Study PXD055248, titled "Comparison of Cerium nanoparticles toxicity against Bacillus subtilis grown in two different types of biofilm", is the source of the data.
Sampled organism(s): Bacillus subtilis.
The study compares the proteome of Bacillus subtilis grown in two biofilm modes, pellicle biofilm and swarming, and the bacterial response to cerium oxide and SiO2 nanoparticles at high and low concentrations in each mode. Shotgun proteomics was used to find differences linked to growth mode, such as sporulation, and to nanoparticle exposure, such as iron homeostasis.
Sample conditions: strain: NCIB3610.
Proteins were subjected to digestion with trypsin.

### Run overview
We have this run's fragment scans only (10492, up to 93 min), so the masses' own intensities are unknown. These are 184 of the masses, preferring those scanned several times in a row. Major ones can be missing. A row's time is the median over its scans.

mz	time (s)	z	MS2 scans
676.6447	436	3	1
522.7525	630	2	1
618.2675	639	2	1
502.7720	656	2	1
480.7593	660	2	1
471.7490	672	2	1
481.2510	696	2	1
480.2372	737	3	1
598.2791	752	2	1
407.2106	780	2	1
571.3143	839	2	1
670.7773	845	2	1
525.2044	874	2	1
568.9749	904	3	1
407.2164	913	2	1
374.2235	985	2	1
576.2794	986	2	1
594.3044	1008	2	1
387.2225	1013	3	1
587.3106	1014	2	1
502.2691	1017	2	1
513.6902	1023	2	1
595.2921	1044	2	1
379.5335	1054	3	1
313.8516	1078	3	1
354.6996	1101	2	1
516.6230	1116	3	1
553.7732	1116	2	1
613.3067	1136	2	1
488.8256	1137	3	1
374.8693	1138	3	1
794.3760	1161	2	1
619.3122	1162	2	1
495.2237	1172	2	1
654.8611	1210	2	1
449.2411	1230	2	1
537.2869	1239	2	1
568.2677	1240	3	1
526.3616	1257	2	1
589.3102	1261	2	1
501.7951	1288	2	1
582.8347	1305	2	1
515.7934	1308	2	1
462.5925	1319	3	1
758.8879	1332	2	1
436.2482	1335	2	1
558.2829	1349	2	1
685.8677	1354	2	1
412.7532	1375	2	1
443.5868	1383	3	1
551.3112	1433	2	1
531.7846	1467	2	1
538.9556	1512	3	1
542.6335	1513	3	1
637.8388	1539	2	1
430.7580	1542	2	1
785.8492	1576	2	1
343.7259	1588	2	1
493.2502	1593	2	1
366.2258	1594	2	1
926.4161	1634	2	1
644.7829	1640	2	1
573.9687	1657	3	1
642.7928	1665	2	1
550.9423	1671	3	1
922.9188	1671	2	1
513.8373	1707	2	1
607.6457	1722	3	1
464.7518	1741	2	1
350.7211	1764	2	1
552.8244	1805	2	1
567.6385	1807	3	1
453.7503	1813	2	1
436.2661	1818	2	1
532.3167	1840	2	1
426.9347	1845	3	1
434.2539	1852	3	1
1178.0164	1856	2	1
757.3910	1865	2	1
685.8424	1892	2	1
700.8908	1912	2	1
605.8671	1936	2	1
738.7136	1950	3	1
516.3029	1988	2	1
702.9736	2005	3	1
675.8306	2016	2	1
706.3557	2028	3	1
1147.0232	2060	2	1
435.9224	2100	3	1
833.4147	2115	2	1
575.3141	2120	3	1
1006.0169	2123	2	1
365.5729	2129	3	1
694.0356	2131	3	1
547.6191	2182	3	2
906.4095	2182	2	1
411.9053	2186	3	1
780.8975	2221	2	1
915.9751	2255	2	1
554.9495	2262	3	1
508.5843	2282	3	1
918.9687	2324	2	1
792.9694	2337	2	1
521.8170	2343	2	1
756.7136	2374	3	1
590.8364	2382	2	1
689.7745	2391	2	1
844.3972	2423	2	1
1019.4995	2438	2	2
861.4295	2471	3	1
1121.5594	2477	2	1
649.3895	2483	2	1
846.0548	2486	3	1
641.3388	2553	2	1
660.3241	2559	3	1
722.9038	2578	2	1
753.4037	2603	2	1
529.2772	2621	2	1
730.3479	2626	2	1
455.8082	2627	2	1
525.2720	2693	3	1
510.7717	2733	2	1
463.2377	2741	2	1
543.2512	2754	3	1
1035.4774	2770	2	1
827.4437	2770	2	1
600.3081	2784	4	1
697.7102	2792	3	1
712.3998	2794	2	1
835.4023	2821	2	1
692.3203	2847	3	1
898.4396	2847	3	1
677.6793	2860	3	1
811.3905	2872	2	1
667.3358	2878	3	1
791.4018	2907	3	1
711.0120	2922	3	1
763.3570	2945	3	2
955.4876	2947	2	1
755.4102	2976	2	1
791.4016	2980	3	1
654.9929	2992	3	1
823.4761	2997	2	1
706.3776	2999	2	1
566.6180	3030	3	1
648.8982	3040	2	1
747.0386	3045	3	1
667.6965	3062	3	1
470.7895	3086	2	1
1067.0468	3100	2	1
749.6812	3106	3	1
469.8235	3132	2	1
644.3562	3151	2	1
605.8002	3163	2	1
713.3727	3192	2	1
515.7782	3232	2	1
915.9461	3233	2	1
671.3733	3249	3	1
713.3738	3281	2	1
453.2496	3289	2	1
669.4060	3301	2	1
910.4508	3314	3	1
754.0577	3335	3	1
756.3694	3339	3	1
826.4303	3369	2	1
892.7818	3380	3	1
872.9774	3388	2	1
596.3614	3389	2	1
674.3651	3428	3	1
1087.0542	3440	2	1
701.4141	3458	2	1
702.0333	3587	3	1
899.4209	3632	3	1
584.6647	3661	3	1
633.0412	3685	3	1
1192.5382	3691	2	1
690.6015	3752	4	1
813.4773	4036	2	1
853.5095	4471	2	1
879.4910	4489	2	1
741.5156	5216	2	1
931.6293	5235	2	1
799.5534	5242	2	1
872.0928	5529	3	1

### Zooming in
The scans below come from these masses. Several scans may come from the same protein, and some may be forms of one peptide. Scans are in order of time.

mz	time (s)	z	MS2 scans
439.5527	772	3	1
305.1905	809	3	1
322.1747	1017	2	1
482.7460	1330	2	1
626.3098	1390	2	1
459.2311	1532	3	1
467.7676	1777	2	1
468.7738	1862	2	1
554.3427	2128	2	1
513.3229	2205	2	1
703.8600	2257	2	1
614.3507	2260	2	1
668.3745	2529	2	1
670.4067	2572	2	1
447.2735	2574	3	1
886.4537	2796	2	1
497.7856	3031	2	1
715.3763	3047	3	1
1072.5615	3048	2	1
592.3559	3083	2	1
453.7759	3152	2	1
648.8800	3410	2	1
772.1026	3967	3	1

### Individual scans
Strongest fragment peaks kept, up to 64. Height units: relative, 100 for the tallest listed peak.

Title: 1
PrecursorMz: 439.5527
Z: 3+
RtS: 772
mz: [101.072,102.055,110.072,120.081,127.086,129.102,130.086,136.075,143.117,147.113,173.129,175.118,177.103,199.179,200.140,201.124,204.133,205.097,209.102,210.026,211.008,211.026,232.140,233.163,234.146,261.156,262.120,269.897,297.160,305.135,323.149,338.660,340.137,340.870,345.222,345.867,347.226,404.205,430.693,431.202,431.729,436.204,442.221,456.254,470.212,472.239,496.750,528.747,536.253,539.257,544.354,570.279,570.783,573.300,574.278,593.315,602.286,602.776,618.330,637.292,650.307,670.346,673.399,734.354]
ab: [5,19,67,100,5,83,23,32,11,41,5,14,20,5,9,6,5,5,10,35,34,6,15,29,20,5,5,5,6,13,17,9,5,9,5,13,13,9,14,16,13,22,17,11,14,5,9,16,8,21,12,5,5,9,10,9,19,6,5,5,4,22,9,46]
Peptide matches:
  LFNAHPTGSMNK (0.70)
  LFNAHPTGAM(+15.99)NK (0.20)
Fragment assignments under the best match:
- y_1, 147.113
- y_5, 536.253
- y_6, 637.292
- y_7, 734.354
- y_8++, 436.204
- y_11++, 602.286
- b_2, 261.156
- b_10++, 528.747
- y_1-H2O, 129.102
- y_1-NH3, 130.086
- a_2, 233.163
- internal FNAH, 470.212
- Imm-H, 110.072
- Imm-F, 120.081

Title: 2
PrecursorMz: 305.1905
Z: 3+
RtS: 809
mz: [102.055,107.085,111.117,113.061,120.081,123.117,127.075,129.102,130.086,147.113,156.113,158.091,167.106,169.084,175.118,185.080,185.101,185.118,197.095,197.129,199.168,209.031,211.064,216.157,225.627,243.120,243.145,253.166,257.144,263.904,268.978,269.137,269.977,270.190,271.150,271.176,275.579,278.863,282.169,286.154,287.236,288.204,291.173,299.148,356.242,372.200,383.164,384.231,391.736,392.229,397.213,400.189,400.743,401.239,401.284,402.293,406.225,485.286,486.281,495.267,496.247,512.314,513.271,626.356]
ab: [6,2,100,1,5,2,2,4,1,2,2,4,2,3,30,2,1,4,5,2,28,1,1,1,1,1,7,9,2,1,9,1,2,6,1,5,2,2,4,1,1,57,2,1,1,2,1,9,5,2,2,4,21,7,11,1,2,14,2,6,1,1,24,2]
Peptide matches:
  IRNEIIR (0.99)
Protein: Asparagine--tRNA ligase (asnS, P39772)
Fragment assignments:
- y_1, 175.118
- y_2, 288.204
- y_3, 401.284
- y_6++, 400.743
- b_2, 270.190
- b_3, 384.231
- b_4, 513.271
- b_4++, 257.144
- b_5, 626.356
- y_1-NH3, 158.091
- y_2-NH3, 271.176
- y_4-H2O, 512.314
- y_6-H2O++, 391.736
- y_6-NH3++, 392.229
- b_2-NH3, 253.166
- b_4-H2O, 495.267
- b_4-NH3, 496.247
- a_3, 356.242
- internal RN, 271.150
- internal RNE, 400.189
- Imm-E, 102.055

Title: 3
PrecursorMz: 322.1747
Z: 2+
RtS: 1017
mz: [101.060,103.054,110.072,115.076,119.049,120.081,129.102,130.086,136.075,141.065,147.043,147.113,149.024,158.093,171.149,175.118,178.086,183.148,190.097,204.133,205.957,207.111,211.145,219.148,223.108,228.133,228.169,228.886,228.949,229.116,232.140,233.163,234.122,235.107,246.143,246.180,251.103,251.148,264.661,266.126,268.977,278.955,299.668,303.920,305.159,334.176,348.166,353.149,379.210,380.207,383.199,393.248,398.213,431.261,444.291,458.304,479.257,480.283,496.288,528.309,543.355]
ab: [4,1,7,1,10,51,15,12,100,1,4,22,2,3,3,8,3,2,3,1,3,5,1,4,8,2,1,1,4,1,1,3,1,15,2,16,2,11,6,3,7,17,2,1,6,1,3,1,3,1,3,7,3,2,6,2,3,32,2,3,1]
Peptide matches: not identified

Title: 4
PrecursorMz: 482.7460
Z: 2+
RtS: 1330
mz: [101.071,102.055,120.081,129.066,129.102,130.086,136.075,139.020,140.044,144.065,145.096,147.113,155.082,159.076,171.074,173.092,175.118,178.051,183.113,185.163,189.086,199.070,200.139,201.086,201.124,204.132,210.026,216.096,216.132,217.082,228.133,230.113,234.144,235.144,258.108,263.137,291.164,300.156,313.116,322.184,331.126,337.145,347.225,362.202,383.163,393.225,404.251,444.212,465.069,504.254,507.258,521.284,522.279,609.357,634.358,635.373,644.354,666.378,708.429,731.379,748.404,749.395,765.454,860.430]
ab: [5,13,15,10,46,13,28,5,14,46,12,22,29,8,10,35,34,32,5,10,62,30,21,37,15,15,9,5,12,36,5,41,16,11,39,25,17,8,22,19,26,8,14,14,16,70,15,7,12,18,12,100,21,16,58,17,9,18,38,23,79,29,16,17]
Peptide matches:
  DTNLQAFR (0.99)
Protein: Succinate dehydrogenase iron-sulfur subunit (sdhB, P08066)
Fragment assignments:
- y_1, 175.118
- y_2, 322.184
- y_3, 393.225
- y_4, 521.284
- y_5, 634.358
- y_6, 748.404
- b_2, 217.082
- b_3, 331.126
- b_4, 444.212
- y_4-NH3, 504.254
- y_6-NH3, 731.379
- b_2-H2O, 199.070
- b_3-H2O, 313.116
- a_2, 189.086
- internal NL-CO, 200.139
- internal TN, 216.096
- internal NL, 228.133
- Imm-Q, 101.071
- Imm-F, 120.081

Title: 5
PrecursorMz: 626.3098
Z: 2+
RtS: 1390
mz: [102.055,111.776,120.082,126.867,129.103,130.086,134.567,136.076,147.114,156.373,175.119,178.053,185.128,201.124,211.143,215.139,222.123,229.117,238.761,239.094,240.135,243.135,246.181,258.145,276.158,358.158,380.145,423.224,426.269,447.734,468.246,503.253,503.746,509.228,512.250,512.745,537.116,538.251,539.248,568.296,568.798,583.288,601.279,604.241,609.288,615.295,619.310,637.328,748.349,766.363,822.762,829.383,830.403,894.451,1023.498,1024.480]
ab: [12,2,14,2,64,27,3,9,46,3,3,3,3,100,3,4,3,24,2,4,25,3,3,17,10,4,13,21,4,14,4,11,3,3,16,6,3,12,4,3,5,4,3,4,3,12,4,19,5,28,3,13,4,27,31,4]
Peptide matches:
  DIEKEVDFEK (0.99)
Protein: Uncharacterized protein YqxJ (yqxJ, P24809)
Fragment assignments:
- y_1, 147.114
- y_2, 276.158
- y_3, 423.224
- y_4, 538.251
- y_5, 637.328
- y_6, 766.363
- y_7, 894.451
- y_7++, 447.734
- y_8, 1023.498
- y_8++, 512.250
- y_9++, 568.798
- b_2, 229.117
- b_3, 358.158
- b_5, 615.295
- b_7, 829.383
- y_1-H2O, 129.103
- y_1-NH3, 130.086
- y_2-H2O, 258.145
- y_5-H2O, 619.310
- y_6-H2O, 748.349
- y_8-H2O++, 503.253
- y_8-NH3++, 503.746
- b_4-H2O, 468.246
- a_2, 201.124
- internal IE-CO, 215.139
- internal IE, 243.135
- Imm-E, 102.055
- Imm-F, 120.082

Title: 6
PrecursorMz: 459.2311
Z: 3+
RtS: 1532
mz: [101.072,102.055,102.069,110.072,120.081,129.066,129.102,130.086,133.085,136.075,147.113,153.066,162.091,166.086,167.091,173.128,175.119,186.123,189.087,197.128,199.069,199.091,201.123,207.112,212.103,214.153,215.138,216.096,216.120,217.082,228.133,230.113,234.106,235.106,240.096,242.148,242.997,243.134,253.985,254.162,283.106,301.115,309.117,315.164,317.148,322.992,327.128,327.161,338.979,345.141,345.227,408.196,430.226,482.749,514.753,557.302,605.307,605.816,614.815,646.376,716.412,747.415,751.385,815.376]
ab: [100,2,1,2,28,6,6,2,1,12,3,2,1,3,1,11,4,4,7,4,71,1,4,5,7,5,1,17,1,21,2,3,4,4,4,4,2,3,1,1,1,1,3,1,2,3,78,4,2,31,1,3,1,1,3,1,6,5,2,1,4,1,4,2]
Peptide matches:
  FSINVGHM(+15.99)EVAR (0.85)
Protein: Probable L-serine dehydratase, beta chain (sdaAB, O34635)
Fragment assignments:
- y_1, 175.119
- y_3, 345.227
- y_7, 815.376
- y_7++, 408.196
- y_9++, 514.753
- y_11++, 614.815
- b_2, 235.106
- y_5-CH4SO, 557.302
- y_7-CH4SO, 751.385
- y_9-CH4SO++, 482.749
- a_2, 207.112
- Imm-E, 102.055
- Imm-H, 110.072
- Imm-F, 120.081

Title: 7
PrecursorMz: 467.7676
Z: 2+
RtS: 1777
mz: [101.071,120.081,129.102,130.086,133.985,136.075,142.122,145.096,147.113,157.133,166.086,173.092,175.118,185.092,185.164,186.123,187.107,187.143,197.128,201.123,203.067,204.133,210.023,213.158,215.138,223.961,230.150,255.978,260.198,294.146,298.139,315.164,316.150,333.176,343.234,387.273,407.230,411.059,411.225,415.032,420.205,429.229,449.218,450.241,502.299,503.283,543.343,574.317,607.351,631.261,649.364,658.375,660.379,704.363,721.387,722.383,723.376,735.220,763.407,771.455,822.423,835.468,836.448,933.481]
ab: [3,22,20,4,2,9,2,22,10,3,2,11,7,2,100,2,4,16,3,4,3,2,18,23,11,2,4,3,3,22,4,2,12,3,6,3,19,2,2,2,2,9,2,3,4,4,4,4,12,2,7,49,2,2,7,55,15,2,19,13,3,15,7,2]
Peptide matches:
  VLDSILM(+15.99)K (0.99)
Protein: Signal transduction histidine-protein kinase/phosphatase DegS (degS, P13799)
Fragment assignments:
- y_1, 147.113
- y_2, 294.146
- y_3, 407.230
- y_5, 607.351
- y_6, 722.383
- y_7, 835.468
- b_2, 213.158
- y_1-H2O, 129.102
- y_1-NH3, 130.086
- y_2-CH4SO, 230.150
- y_3-CH4SO, 343.234
- y_4-NH3, 503.283
- y_6-CH4SO, 658.375
- y_6-H2O, 704.363
- a_2, 185.164
- internal SI, 201.123
- internal DS, 203.067
- internal LDS-H2O, 298.139
- internal LDS, 316.150

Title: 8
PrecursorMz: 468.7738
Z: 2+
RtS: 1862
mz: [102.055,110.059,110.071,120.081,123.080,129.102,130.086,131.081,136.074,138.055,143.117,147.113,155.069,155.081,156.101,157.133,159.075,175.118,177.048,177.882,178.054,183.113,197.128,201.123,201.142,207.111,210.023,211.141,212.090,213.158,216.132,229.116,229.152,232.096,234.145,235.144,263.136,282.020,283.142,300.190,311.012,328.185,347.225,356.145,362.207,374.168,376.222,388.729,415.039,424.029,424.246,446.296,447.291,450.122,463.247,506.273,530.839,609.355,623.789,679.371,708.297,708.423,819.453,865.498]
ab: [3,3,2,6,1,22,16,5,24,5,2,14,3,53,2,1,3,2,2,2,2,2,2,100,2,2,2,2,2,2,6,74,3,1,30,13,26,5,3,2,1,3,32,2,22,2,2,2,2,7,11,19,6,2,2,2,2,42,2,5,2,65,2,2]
Peptide matches:
  (+42.01)-TALYSVIK (0.85)
Protein: HTH-type transcriptional repressor GamR (gamR, O31459)
Fragment assignments:
- y_1, 147.113
- y_4, 446.296
- y_5, 609.355
- b_3, 328.185
- y_1-H2O, 129.102
- y_1-NH3, 130.086
- y_7-NH3++, 388.729
- a_3, 300.190
- Imm-Y, 136.074

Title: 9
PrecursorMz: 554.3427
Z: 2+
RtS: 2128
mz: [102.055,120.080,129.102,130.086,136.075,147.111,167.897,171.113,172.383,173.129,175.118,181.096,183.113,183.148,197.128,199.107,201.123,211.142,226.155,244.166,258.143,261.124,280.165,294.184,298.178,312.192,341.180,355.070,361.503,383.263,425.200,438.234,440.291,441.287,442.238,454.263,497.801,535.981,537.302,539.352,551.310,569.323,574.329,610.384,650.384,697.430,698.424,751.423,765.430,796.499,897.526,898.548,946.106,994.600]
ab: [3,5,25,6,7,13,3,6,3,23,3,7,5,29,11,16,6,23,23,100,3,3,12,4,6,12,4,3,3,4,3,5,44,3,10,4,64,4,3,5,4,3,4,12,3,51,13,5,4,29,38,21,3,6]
Peptide matches:
  LPTVSAVPVPK (0.99)
Protein: UPF0340 protein YwlG (ywlG, P39157)
Fragment assignments:
- y_1, 147.111
- y_2, 244.166
- y_4, 440.291
- y_5, 539.352
- y_6, 610.384
- y_7, 697.430
- y_8, 796.499
- y_9, 897.526
- y_10, 994.600
- y_10++, 497.801
- b_2, 211.142
- b_3, 312.192
- b_6, 569.323
- y_1-H2O, 129.102
- y_1-NH3, 130.086
- y_2-H2O, 226.155
- b_3-H2O, 294.184
- b_6-H2O, 551.310
- b_7-H2O, 650.384
- a_2, 183.148
- internal AV, 171.113
- internal TV-CO, 173.129
- internal PT-H2O, 181.096
- internal TV-H2O, 183.113
- internal VP, 197.128
- internal PT, 199.107
- internal TV, 201.123
- internal VSA, 258.143
- internal PTV-H2O, 280.165
- internal PTV, 298.178

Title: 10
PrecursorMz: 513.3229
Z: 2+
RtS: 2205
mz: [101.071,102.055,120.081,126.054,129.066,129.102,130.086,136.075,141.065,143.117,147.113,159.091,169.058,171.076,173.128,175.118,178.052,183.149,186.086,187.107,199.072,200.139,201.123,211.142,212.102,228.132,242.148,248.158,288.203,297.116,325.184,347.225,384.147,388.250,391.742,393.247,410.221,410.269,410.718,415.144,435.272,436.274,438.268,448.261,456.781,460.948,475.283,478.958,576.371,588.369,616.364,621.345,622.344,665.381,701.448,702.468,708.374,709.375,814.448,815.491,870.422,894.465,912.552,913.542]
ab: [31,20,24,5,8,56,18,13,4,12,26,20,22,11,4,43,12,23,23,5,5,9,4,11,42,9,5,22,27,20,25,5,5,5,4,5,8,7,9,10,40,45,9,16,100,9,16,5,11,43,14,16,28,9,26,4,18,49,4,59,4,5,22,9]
Peptide matches:
  LPNIIQVTK (0.99)
Protein: Probable L-serine dehydratase, beta chain (sdaAB, O34635)
Fragment assignments:
- y_1, 147.113
- y_2, 248.158
- y_3, 347.225
- y_4, 475.283
- y_5, 588.369
- y_6, 701.448
- y_7, 815.491
- y_8, 912.552
- y_8++, 456.781
- b_2, 211.142
- b_3, 325.184
- b_4, 438.268
- y_1-H2O, 129.102
- y_1-NH3, 130.086
- y_8-NH3++, 448.261
- a_2, 183.149
- Imm-Q, 101.071

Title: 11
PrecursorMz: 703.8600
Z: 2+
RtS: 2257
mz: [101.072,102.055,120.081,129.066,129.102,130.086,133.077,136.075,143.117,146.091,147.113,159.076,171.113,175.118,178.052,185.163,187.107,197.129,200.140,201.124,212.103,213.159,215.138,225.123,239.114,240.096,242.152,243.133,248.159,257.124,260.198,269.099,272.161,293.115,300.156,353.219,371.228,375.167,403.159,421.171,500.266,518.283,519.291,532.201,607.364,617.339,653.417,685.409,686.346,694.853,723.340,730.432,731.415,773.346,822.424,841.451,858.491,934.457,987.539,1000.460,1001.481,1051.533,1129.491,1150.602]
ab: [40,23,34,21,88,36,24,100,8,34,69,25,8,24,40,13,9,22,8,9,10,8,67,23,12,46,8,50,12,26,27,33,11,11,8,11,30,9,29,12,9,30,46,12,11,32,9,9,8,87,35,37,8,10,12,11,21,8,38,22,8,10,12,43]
Peptide matches:
  QQYEQLVEELK (0.99)
Protein: Signal transduction histidine-protein kinase/phosphatase DegS (degS, P13799)
Fragment assignments:
- y_1, 147.113
- y_2, 260.198
- y_4, 518.283
- y_6, 730.432
- y_7, 858.491
- y_8, 987.539
- y_9, 1150.602
- b_2, 257.124
- y_1-H2O, 129.102
- y_1-NH3, 130.086
- y_3-H2O, 371.228
- y_4-H2O, 500.266
- b_2-H2O, 239.114
- b_2-NH3, 240.096
- b_3-NH3, 403.159
- b_4-NH3, 532.201
- b_6-NH3, 773.346
- a_1, 101.072
- prec-H2O++, 694.853
- internal LV-CO, 185.163
- internal LV, 213.159
- internal EL-CO, 215.138
- internal EL-H2O, 225.123
- internal QL, 242.152
- internal EL, 243.133
- internal YE, 293.115
- internal QYE, 421.171
- Imm-E, 102.055
- Imm-Y, 136.075

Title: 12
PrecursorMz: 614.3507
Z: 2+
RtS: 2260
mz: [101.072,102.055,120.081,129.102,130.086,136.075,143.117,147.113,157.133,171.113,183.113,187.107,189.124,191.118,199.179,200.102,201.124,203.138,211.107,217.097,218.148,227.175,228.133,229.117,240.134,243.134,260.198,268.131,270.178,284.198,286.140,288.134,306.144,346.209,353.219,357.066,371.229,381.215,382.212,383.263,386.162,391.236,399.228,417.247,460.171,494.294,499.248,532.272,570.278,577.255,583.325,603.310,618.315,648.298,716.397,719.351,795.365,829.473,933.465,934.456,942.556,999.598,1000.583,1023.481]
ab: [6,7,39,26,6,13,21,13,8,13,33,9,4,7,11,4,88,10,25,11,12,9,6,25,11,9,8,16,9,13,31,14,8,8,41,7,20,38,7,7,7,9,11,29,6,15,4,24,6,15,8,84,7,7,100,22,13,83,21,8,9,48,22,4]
Peptide matches:
  EVGLLLADAQAK (0.99)
Protein: Signal transduction histidine-protein kinase/phosphatase DegS (degS, P13799)
Fragment assignments:
- y_1, 147.113
- y_2, 218.148
- y_3, 346.209
- y_4, 417.247
- y_5, 532.272
- y_6, 603.310
- y_7, 716.397
- y_8, 829.473
- y_9, 942.556
- y_10, 999.598
- b_2, 229.117
- b_3, 286.140
- b_4, 399.228
- y_1-H2O, 129.102
- y_1-NH3, 130.086
- b_2-H2O, 211.107
- b_3-H2O, 268.131
- b_4-H2O, 381.215
- b_5-H2O, 494.294
- a_1, 102.055
- a_2, 201.124
- a_4, 371.229
- internal GL-CO, 143.117
- internal GL, 171.113
- internal LL-CO, 199.179
- internal AQ, 200.102
- internal LL, 227.175
- internal GLL, 284.198
- internal VGLL, 383.263
- Imm-Q, 101.072

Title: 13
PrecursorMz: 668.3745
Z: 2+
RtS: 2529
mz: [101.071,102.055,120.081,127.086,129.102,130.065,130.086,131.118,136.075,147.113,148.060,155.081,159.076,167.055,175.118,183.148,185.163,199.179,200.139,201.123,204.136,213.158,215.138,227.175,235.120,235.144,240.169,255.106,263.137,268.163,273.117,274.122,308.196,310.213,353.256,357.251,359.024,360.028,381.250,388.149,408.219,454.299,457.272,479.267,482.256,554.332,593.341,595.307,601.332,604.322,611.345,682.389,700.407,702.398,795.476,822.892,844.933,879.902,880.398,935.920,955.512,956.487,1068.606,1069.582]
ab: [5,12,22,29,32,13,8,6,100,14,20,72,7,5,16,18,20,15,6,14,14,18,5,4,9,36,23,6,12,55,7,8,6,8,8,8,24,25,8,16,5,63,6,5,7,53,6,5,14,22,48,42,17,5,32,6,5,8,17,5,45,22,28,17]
Peptide matches:
  GPILC(+57.02)LAGPPGVGK (0.99)
Protein: Lon protease 1 (lon1, P37945)
Fragment assignments:
- y_1, 147.113
- y_2, 204.136
- y_5, 457.272
- y_6, 554.332
- y_7, 611.345
- y_8, 682.389
- y_9, 795.476
- y_10, 955.512
- y_11, 1068.606
- b_2, 155.081
- b_3, 268.163
- b_4, 381.250
- y_1-H2O, 129.102
- y_1-NH3, 130.086
- a_2, 127.086
- a_3, 240.169
- a_4, 353.256

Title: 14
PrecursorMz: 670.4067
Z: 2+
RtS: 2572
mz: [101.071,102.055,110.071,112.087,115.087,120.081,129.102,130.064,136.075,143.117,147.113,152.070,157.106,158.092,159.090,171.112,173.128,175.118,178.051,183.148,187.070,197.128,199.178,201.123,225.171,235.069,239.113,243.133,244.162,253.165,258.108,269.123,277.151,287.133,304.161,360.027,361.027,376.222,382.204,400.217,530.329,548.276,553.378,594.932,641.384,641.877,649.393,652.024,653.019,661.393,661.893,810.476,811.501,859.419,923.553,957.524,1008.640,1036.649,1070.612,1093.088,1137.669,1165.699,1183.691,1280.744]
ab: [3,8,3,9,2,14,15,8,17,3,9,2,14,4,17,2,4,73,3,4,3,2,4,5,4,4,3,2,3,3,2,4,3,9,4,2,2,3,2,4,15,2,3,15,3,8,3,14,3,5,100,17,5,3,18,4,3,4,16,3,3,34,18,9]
Peptide matches:
  RLLGLQEIIER (0.99)
Protein: Signal transduction histidine-protein kinase/phosphatase DegS (degS, P13799)
Fragment assignments:
- y_1, 175.118
- y_2, 304.161
- y_4, 530.329
- y_8, 957.524
- y_9, 1070.612
- y_10, 1183.691
- b_5, 553.378
- b_7, 810.476
- b_8, 923.553
- b_9, 1036.649
- b_10, 1165.699
- y_1-H2O, 157.106
- y_1-NH3, 158.092
- y_2-NH3, 287.133
- y_3-NH3, 400.217
- b_2-NH3, 253.165
- prec-H2O++, 661.393
- prec-NH3++, 661.893
- internal LG-CO, 143.117
- internal LG, 171.112
- internal EI, 243.133
- internal QE, 258.108
- Imm-Q, 101.071
- Imm-E, 102.055
- Imm-R-NH3, 112.087

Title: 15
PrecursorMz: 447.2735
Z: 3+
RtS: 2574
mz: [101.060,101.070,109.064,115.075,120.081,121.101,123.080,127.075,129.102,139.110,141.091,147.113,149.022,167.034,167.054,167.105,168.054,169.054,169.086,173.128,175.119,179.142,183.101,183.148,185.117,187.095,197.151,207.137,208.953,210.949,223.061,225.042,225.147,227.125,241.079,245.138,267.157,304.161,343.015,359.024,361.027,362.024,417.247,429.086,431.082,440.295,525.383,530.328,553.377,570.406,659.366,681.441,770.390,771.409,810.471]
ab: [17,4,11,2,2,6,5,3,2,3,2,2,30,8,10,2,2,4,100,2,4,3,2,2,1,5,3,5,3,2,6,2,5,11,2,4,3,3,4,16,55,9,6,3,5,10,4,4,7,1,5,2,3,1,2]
Same neutral mass as scan 14, at another charge and at about the same time. Shared peaks include that scan's b_5, b_7, y_1, y_2 and y_4.
Peptide matches:
  RLLGLQEIIER (0.90)
Protein: Signal transduction histidine-protein kinase/phosphatase DegS (degS, P13799)
Fragment assignments:
- y_1, 175.119
- y_2, 304.161
- y_3, 417.247
- y_4, 530.328
- y_5, 659.366
- b_4, 440.295
- b_5, 553.377
- b_6, 681.441
- b_7, 810.471
- y_6-NH3, 770.390
- a_5, 525.383
- Imm-Q, 101.070

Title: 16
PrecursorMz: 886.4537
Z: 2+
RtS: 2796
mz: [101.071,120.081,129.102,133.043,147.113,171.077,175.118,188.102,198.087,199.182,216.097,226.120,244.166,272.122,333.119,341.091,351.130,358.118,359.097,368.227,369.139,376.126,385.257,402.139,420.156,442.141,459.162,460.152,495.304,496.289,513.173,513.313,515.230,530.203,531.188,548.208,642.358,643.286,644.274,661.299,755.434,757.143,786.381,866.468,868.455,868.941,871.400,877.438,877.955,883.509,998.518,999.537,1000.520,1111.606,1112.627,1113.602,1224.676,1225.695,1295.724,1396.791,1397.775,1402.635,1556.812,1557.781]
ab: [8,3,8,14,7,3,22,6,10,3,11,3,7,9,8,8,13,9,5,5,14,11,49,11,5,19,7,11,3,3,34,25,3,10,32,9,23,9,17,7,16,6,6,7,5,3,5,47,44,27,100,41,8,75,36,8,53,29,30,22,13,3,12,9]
Peptide matches:
  QSC(+57.02)TALIDQLEQPIR (0.99)
Protein: Succinate dehydrogenase iron-sulfur subunit (sdhB, P08066)
Fragment assignments:
- y_1, 175.118
- y_3, 385.257
- y_4, 513.313
- y_5, 642.358
- y_6, 755.434
- y_7, 883.509
- y_8, 998.518
- y_9, 1111.606
- y_10, 1224.676
- y_11, 1295.724
- y_12, 1396.791
- y_13, 1556.812
- b_2, 216.097
- b_3, 376.126
- b_5, 548.208
- b_6, 661.299
- y_3-NH3, 368.227
- y_4-H2O, 495.304
- y_4-NH3, 496.289
- y_7-NH3, 866.468
- b_2-H2O, 198.087
- b_3-H2O, 358.118
- b_3-NH3, 359.097
- b_4-H2O, 459.162
- b_4-NH3, 460.152
- b_5-H2O, 530.203
- b_5-NH3, 531.188
- b_6-H2O, 643.286
- b_6-NH3, 644.274
- b_8-H2O, 871.400
- a_1, 101.071
- a_2, 188.102
- prec-H2O++, 877.438
- prec-NH3++, 877.955
- internal QP, 226.120
- internal C(+57.02)TA, 333.119
- internal SC(+57.02)TA, 420.156
- Imm-C(cam), 133.043

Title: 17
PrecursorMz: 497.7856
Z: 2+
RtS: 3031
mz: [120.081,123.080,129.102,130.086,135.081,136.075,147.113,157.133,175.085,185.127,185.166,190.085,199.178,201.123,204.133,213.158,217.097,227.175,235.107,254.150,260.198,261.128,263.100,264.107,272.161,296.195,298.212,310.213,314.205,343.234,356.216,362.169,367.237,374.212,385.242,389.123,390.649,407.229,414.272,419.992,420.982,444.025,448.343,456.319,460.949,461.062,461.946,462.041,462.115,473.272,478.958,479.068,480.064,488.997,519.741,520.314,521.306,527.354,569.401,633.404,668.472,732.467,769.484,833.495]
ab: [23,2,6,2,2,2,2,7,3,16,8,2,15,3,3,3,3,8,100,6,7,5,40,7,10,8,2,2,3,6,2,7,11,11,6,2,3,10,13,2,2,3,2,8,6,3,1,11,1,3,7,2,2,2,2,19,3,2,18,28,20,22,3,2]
Peptide matches:
  DFVILM(+15.99)IK (0.99)
Protein: Signal transduction histidine-protein kinase/phosphatase DegS (degS, P13799)
Fragment assignments:
- y_1, 147.113
- y_2, 260.198
- y_3, 407.229
- y_4, 520.314
- y_5, 633.404
- y_6, 732.467
- b_2, 263.100
- b_3, 362.169
- y_1-H2O, 129.102
- y_1-NH3, 130.086
- y_3-CH4SO, 343.234
- y_4-CH4SO, 456.319
- y_5-CH4SO, 569.401
- y_6-CH4SO, 668.472
- a_2, 235.107
- internal VI-CO, 185.166
- internal IL-CO, 199.178
- internal VI, 213.158
- internal IL, 227.175
- internal LM(+15.99), 261.128
- internal ILM(+15.99), 374.212
- Imm-F, 120.081

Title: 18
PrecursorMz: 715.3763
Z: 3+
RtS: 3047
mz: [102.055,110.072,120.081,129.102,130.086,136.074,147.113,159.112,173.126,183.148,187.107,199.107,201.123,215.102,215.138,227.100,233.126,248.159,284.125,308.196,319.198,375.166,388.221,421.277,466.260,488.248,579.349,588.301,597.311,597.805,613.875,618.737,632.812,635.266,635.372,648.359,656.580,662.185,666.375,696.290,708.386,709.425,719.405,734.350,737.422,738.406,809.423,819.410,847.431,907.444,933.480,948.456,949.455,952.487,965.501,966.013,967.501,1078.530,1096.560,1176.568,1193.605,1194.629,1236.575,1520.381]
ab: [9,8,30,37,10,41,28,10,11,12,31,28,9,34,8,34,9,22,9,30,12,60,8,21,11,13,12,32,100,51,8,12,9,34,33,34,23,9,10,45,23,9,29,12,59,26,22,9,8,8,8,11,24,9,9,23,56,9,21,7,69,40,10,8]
Peptide matches:
  VDPPILTGSAPEGTTELFATK (0.99)
Protein: Asparagine--tRNA ligase (asnS, P39772)
Fragment assignments:
- y_1, 147.113
- y_2, 248.159
- y_3, 319.198
- y_4, 466.260
- y_5, 579.349
- y_6, 708.386
- y_9, 967.501
- y_10, 1096.560
- y_11, 1193.605
- y_11++, 597.311
- y_12++, 632.812
- y_19++, 965.501
- b_2, 215.102
- b_6, 635.372
- y_1-H2O, 129.102
- y_1-NH3, 130.086
- y_10-H2O, 1078.530
- y_11-NH3, 1176.568
- y_11-H2O++, 588.301
- a_2, 187.107
- internal PEG, 284.125
- internal PPI, 308.196
- internal PPIL, 421.277
- Imm-E, 102.055
- Imm-F, 120.081

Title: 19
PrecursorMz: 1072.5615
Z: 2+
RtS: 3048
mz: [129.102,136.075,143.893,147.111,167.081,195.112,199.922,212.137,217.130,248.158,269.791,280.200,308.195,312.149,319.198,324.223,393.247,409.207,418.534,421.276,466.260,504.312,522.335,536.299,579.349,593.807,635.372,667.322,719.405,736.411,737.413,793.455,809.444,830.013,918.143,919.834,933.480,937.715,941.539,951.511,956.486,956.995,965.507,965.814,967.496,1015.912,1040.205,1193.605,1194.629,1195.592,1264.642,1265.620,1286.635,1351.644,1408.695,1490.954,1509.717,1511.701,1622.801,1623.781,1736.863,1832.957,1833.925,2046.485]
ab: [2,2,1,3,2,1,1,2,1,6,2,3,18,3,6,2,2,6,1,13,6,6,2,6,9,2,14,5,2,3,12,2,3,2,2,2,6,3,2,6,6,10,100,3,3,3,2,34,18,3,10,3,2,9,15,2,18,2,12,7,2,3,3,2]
Same neutral mass as scan 18, in a different charge state and at about the same time. The peaks in common include scan 18's y_1, y_2, y_3, y_4, y_5, y_9, y_11 and y_19++.
Peptide matches:
  VDPPILTGSAPEGTTELFATK (0.99)
Protein: Asparagine--tRNA ligase (asnS, P39772)
Fragment assignments:
- y_1, 147.111
- y_2, 248.158
- y_3, 319.198
- y_4, 466.260
- y_5, 579.349
- y_7, 809.444
- y_9, 967.496
- y_11, 1193.605
- y_12, 1264.642
- y_14, 1408.695
- y_15, 1509.717
- y_16, 1622.801
- y_18, 1832.957
- y_19++, 965.507
- b_3, 312.149
- b_4, 409.207
- b_6, 635.372
- b_7, 736.411
- b_8, 793.455
- b_10, 951.511
- y_1-H2O, 129.102
- y_13-H2O++, 667.322
- y_19-NH3++, 956.995
- internal PP, 195.112
- internal PPI, 308.195
- internal PPIL, 421.276

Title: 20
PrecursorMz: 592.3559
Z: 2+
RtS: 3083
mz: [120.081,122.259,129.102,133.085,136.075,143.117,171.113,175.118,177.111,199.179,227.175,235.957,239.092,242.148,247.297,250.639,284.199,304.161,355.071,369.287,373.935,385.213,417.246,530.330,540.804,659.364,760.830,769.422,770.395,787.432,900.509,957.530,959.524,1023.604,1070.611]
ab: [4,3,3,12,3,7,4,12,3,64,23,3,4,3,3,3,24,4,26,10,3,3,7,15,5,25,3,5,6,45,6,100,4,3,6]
Against scan 15, this peptide measures about 156.10 Da lighter. Shared peaks include scan 15's y_1, y_2, y_3, y_4 and y_5. Moved by the same mass: that scan's b_4 to 284.199 (b_3 here).
Peptide matches:
  LLGLQEIIER (0.99)
Protein: Signal transduction histidine-protein kinase/phosphatase DegS (degS, P13799)
Fragment assignments:
- y_1, 175.118
- y_2, 304.161
- y_3, 417.246
- y_4, 530.330
- y_5, 659.364
- y_6, 787.432
- y_7, 900.509
- y_8, 957.530
- y_9, 1070.611
- b_2, 227.175
- b_3, 284.199
- y_6-H2O, 769.422
- y_6-NH3, 770.395
- y_6-H2O++, 385.213
- a_2, 199.179
- internal LG-CO, 143.117
- internal LG, 171.113
- internal LQ, 242.148

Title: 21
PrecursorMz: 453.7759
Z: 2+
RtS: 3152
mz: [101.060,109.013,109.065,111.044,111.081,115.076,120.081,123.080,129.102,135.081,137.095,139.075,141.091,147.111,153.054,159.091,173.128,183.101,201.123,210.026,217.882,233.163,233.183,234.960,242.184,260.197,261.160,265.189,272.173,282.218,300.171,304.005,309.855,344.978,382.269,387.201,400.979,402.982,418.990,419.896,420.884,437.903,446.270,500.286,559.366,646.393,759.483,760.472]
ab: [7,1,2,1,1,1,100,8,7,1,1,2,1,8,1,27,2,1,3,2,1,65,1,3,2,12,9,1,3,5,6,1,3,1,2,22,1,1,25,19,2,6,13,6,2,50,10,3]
Peptide matches:
  FISLWLK (0.99)
Protein: Uncharacterized protein YqxJ (yqxJ, P24809)
Fragment assignments:
- y_1, 147.111
- y_2, 260.197
- y_3, 446.270
- y_4, 559.366
- y_5, 646.393
- y_6, 759.483
- b_2, 261.160
- y_1-H2O, 129.102
- a_2, 233.163
- internal IS-CO, 173.128
- internal IS, 201.123
- internal LW, 300.171
- internal SLW, 387.201
- internal ISLW, 500.286
- Imm-F, 120.081
- Imm-W, 159.091

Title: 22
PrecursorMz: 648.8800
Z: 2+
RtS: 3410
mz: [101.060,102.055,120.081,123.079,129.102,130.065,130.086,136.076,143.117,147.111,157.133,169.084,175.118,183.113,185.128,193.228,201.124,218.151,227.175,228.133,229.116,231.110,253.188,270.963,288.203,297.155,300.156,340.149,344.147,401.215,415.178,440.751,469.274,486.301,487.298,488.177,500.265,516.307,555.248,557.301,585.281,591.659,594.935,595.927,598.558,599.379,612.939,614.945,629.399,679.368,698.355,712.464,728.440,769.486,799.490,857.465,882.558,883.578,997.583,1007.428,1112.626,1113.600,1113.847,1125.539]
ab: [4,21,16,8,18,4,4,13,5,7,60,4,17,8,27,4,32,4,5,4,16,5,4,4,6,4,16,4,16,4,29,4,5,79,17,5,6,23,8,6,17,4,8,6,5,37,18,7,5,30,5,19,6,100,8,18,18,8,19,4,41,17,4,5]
Peptide matches:
  ALDDLGLIPTLR (0.99)
Protein: Signal transduction histidine-protein kinase/phosphatase DegS (degS, P13799)
Fragment assignments:
- y_1, 175.118
- y_2, 288.203
- y_4, 486.301
- y_5, 599.379
- y_6, 712.464
- y_7, 769.486
- y_10, 1112.626
- b_2, 185.128
- b_3, 300.156
- b_4, 415.178
- b_6, 585.281
- y_4-NH3, 469.274
- a_2, 157.133
- internal LD-CO, 201.124
- internal LI, 227.175
- internal LD, 229.116

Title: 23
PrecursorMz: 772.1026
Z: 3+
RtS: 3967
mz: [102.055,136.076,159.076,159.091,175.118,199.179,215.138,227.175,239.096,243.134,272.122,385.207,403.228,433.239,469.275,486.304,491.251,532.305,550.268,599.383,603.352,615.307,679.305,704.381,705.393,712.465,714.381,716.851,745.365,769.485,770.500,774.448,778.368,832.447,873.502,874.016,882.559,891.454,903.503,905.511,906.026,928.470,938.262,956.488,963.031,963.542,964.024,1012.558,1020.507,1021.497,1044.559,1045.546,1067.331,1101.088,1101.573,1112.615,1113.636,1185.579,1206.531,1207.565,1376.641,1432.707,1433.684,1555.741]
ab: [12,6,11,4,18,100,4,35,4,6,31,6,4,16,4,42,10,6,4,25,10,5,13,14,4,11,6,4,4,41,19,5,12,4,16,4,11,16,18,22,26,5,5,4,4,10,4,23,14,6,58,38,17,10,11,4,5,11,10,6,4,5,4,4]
Compared with scan 22, the neutral mass is about 1017.54 Da heavier. The peaks in common include that scan's y_1, y_4, y_5, y_6, y_7 and y_10. Shifted by that mass: that scan's b_4 to 1432.707 (b_12 here).
Peptide matches:
  IIYDLRPM(+15.99)ALDDLGLIPTLR (0.99)
Protein: Signal transduction histidine-protein kinase/phosphatase DegS (degS, P13799)
Fragment assignments:
- y_1, 175.118
- y_4, 486.304
- y_5, 599.383
- y_6, 712.465
- y_7, 769.485
- y_8, 882.559
- y_10, 1112.615
- y_16++, 905.511
- y_17++, 963.031
- y_18++, 1044.559
- y_19++, 1101.088
- b_2, 227.175
- b_6, 774.448
- b_12, 1432.707
- b_12++, 716.851
- b_17++, 963.542
- y_4-NH3, 469.275
- y_18-CH4SO++, 1012.558
- a_2, 199.179
- internal TL, 215.138
- Imm-Y, 136.076
Likely interfering peptide: DGVILNDESLELLAQTAVSQAK [z=3] - b_3 272.122, b_4 385.207, y_4 433.239, y_5 532.305, y_8 832.447

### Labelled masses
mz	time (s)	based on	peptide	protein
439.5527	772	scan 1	LFNAHPTGSMNK (uncertain)	-
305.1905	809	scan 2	IRNEIIR	asnS
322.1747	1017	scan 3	unassigned	-
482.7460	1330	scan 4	DTNLQAFR	sdhB
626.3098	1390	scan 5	DIEKEVDFEK	yqxJ
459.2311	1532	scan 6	FSINVGHM(+15.99)EVAR	sdaAB
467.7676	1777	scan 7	VLDSILM(+15.99)K	degS
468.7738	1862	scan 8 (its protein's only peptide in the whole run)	(+42.01)-TALYSVIK	gamR (rests on one peptide)
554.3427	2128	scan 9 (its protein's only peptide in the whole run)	LPTVSAVPVPK	ywlG (rests on one peptide)
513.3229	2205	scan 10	LPNIIQVTK	sdaAB
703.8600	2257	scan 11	QQYEQLVEELK	degS
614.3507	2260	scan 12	EVGLLLADAQAK	degS
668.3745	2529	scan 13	GPILC(+57.02)LAGPPGVGK	lon1
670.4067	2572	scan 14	RLLGLQEIIER	degS
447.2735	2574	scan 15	RLLGLQEIIER	degS
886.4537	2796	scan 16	QSC(+57.02)TALIDQLEQPIR	sdhB
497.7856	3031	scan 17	DFVILM(+15.99)IK	degS
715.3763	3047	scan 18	VDPPILTGSAPEGTTELFATK	asnS
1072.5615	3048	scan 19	VDPPILTGSAPEGTTELFATK	asnS
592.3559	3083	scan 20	LLGLQEIIER	degS
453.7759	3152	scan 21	FISLWLK	yqxJ
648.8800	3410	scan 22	ALDDLGLIPTLR	degS
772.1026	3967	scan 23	IIYDLRPM(+15.99)ALDDLGLIPTLR	degS

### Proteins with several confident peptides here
- Scans 2, 18 and 19: 2 peptides of Asparagine--tRNA ligase (asnS, P39772). These scans cover residues 132-138 and 152-172 of its 430 residues.
- Scans 4 and 16: 2 peptides of Succinate dehydrogenase iron-sulfur subunit (sdhB, P08066). These scans cover residues 82-96 and 238-245 of its 253 residues.
- Scans 5 and 21: 2 peptides of Uncharacterized protein YqxJ (yqxJ, P24809). These scans cover residues 86-102 of its 120 residues.
- Scans 6 and 10: 2 peptides of Probable L-serine dehydratase, beta chain (sdaAB, O34635). These scans cover residues 170-181 and 209-217 of its 220 residues.
- Scans 7, 11, 12, 14, 15, 17, 20, 22 and 23: 8 peptides of Signal transduction histidine-protein kinase/phosphatase DegS (degS, P13799). These scans cover residues 10-17, 38-48, 124-134, 155-166, 239-258 and 323-330 of its 385 residues.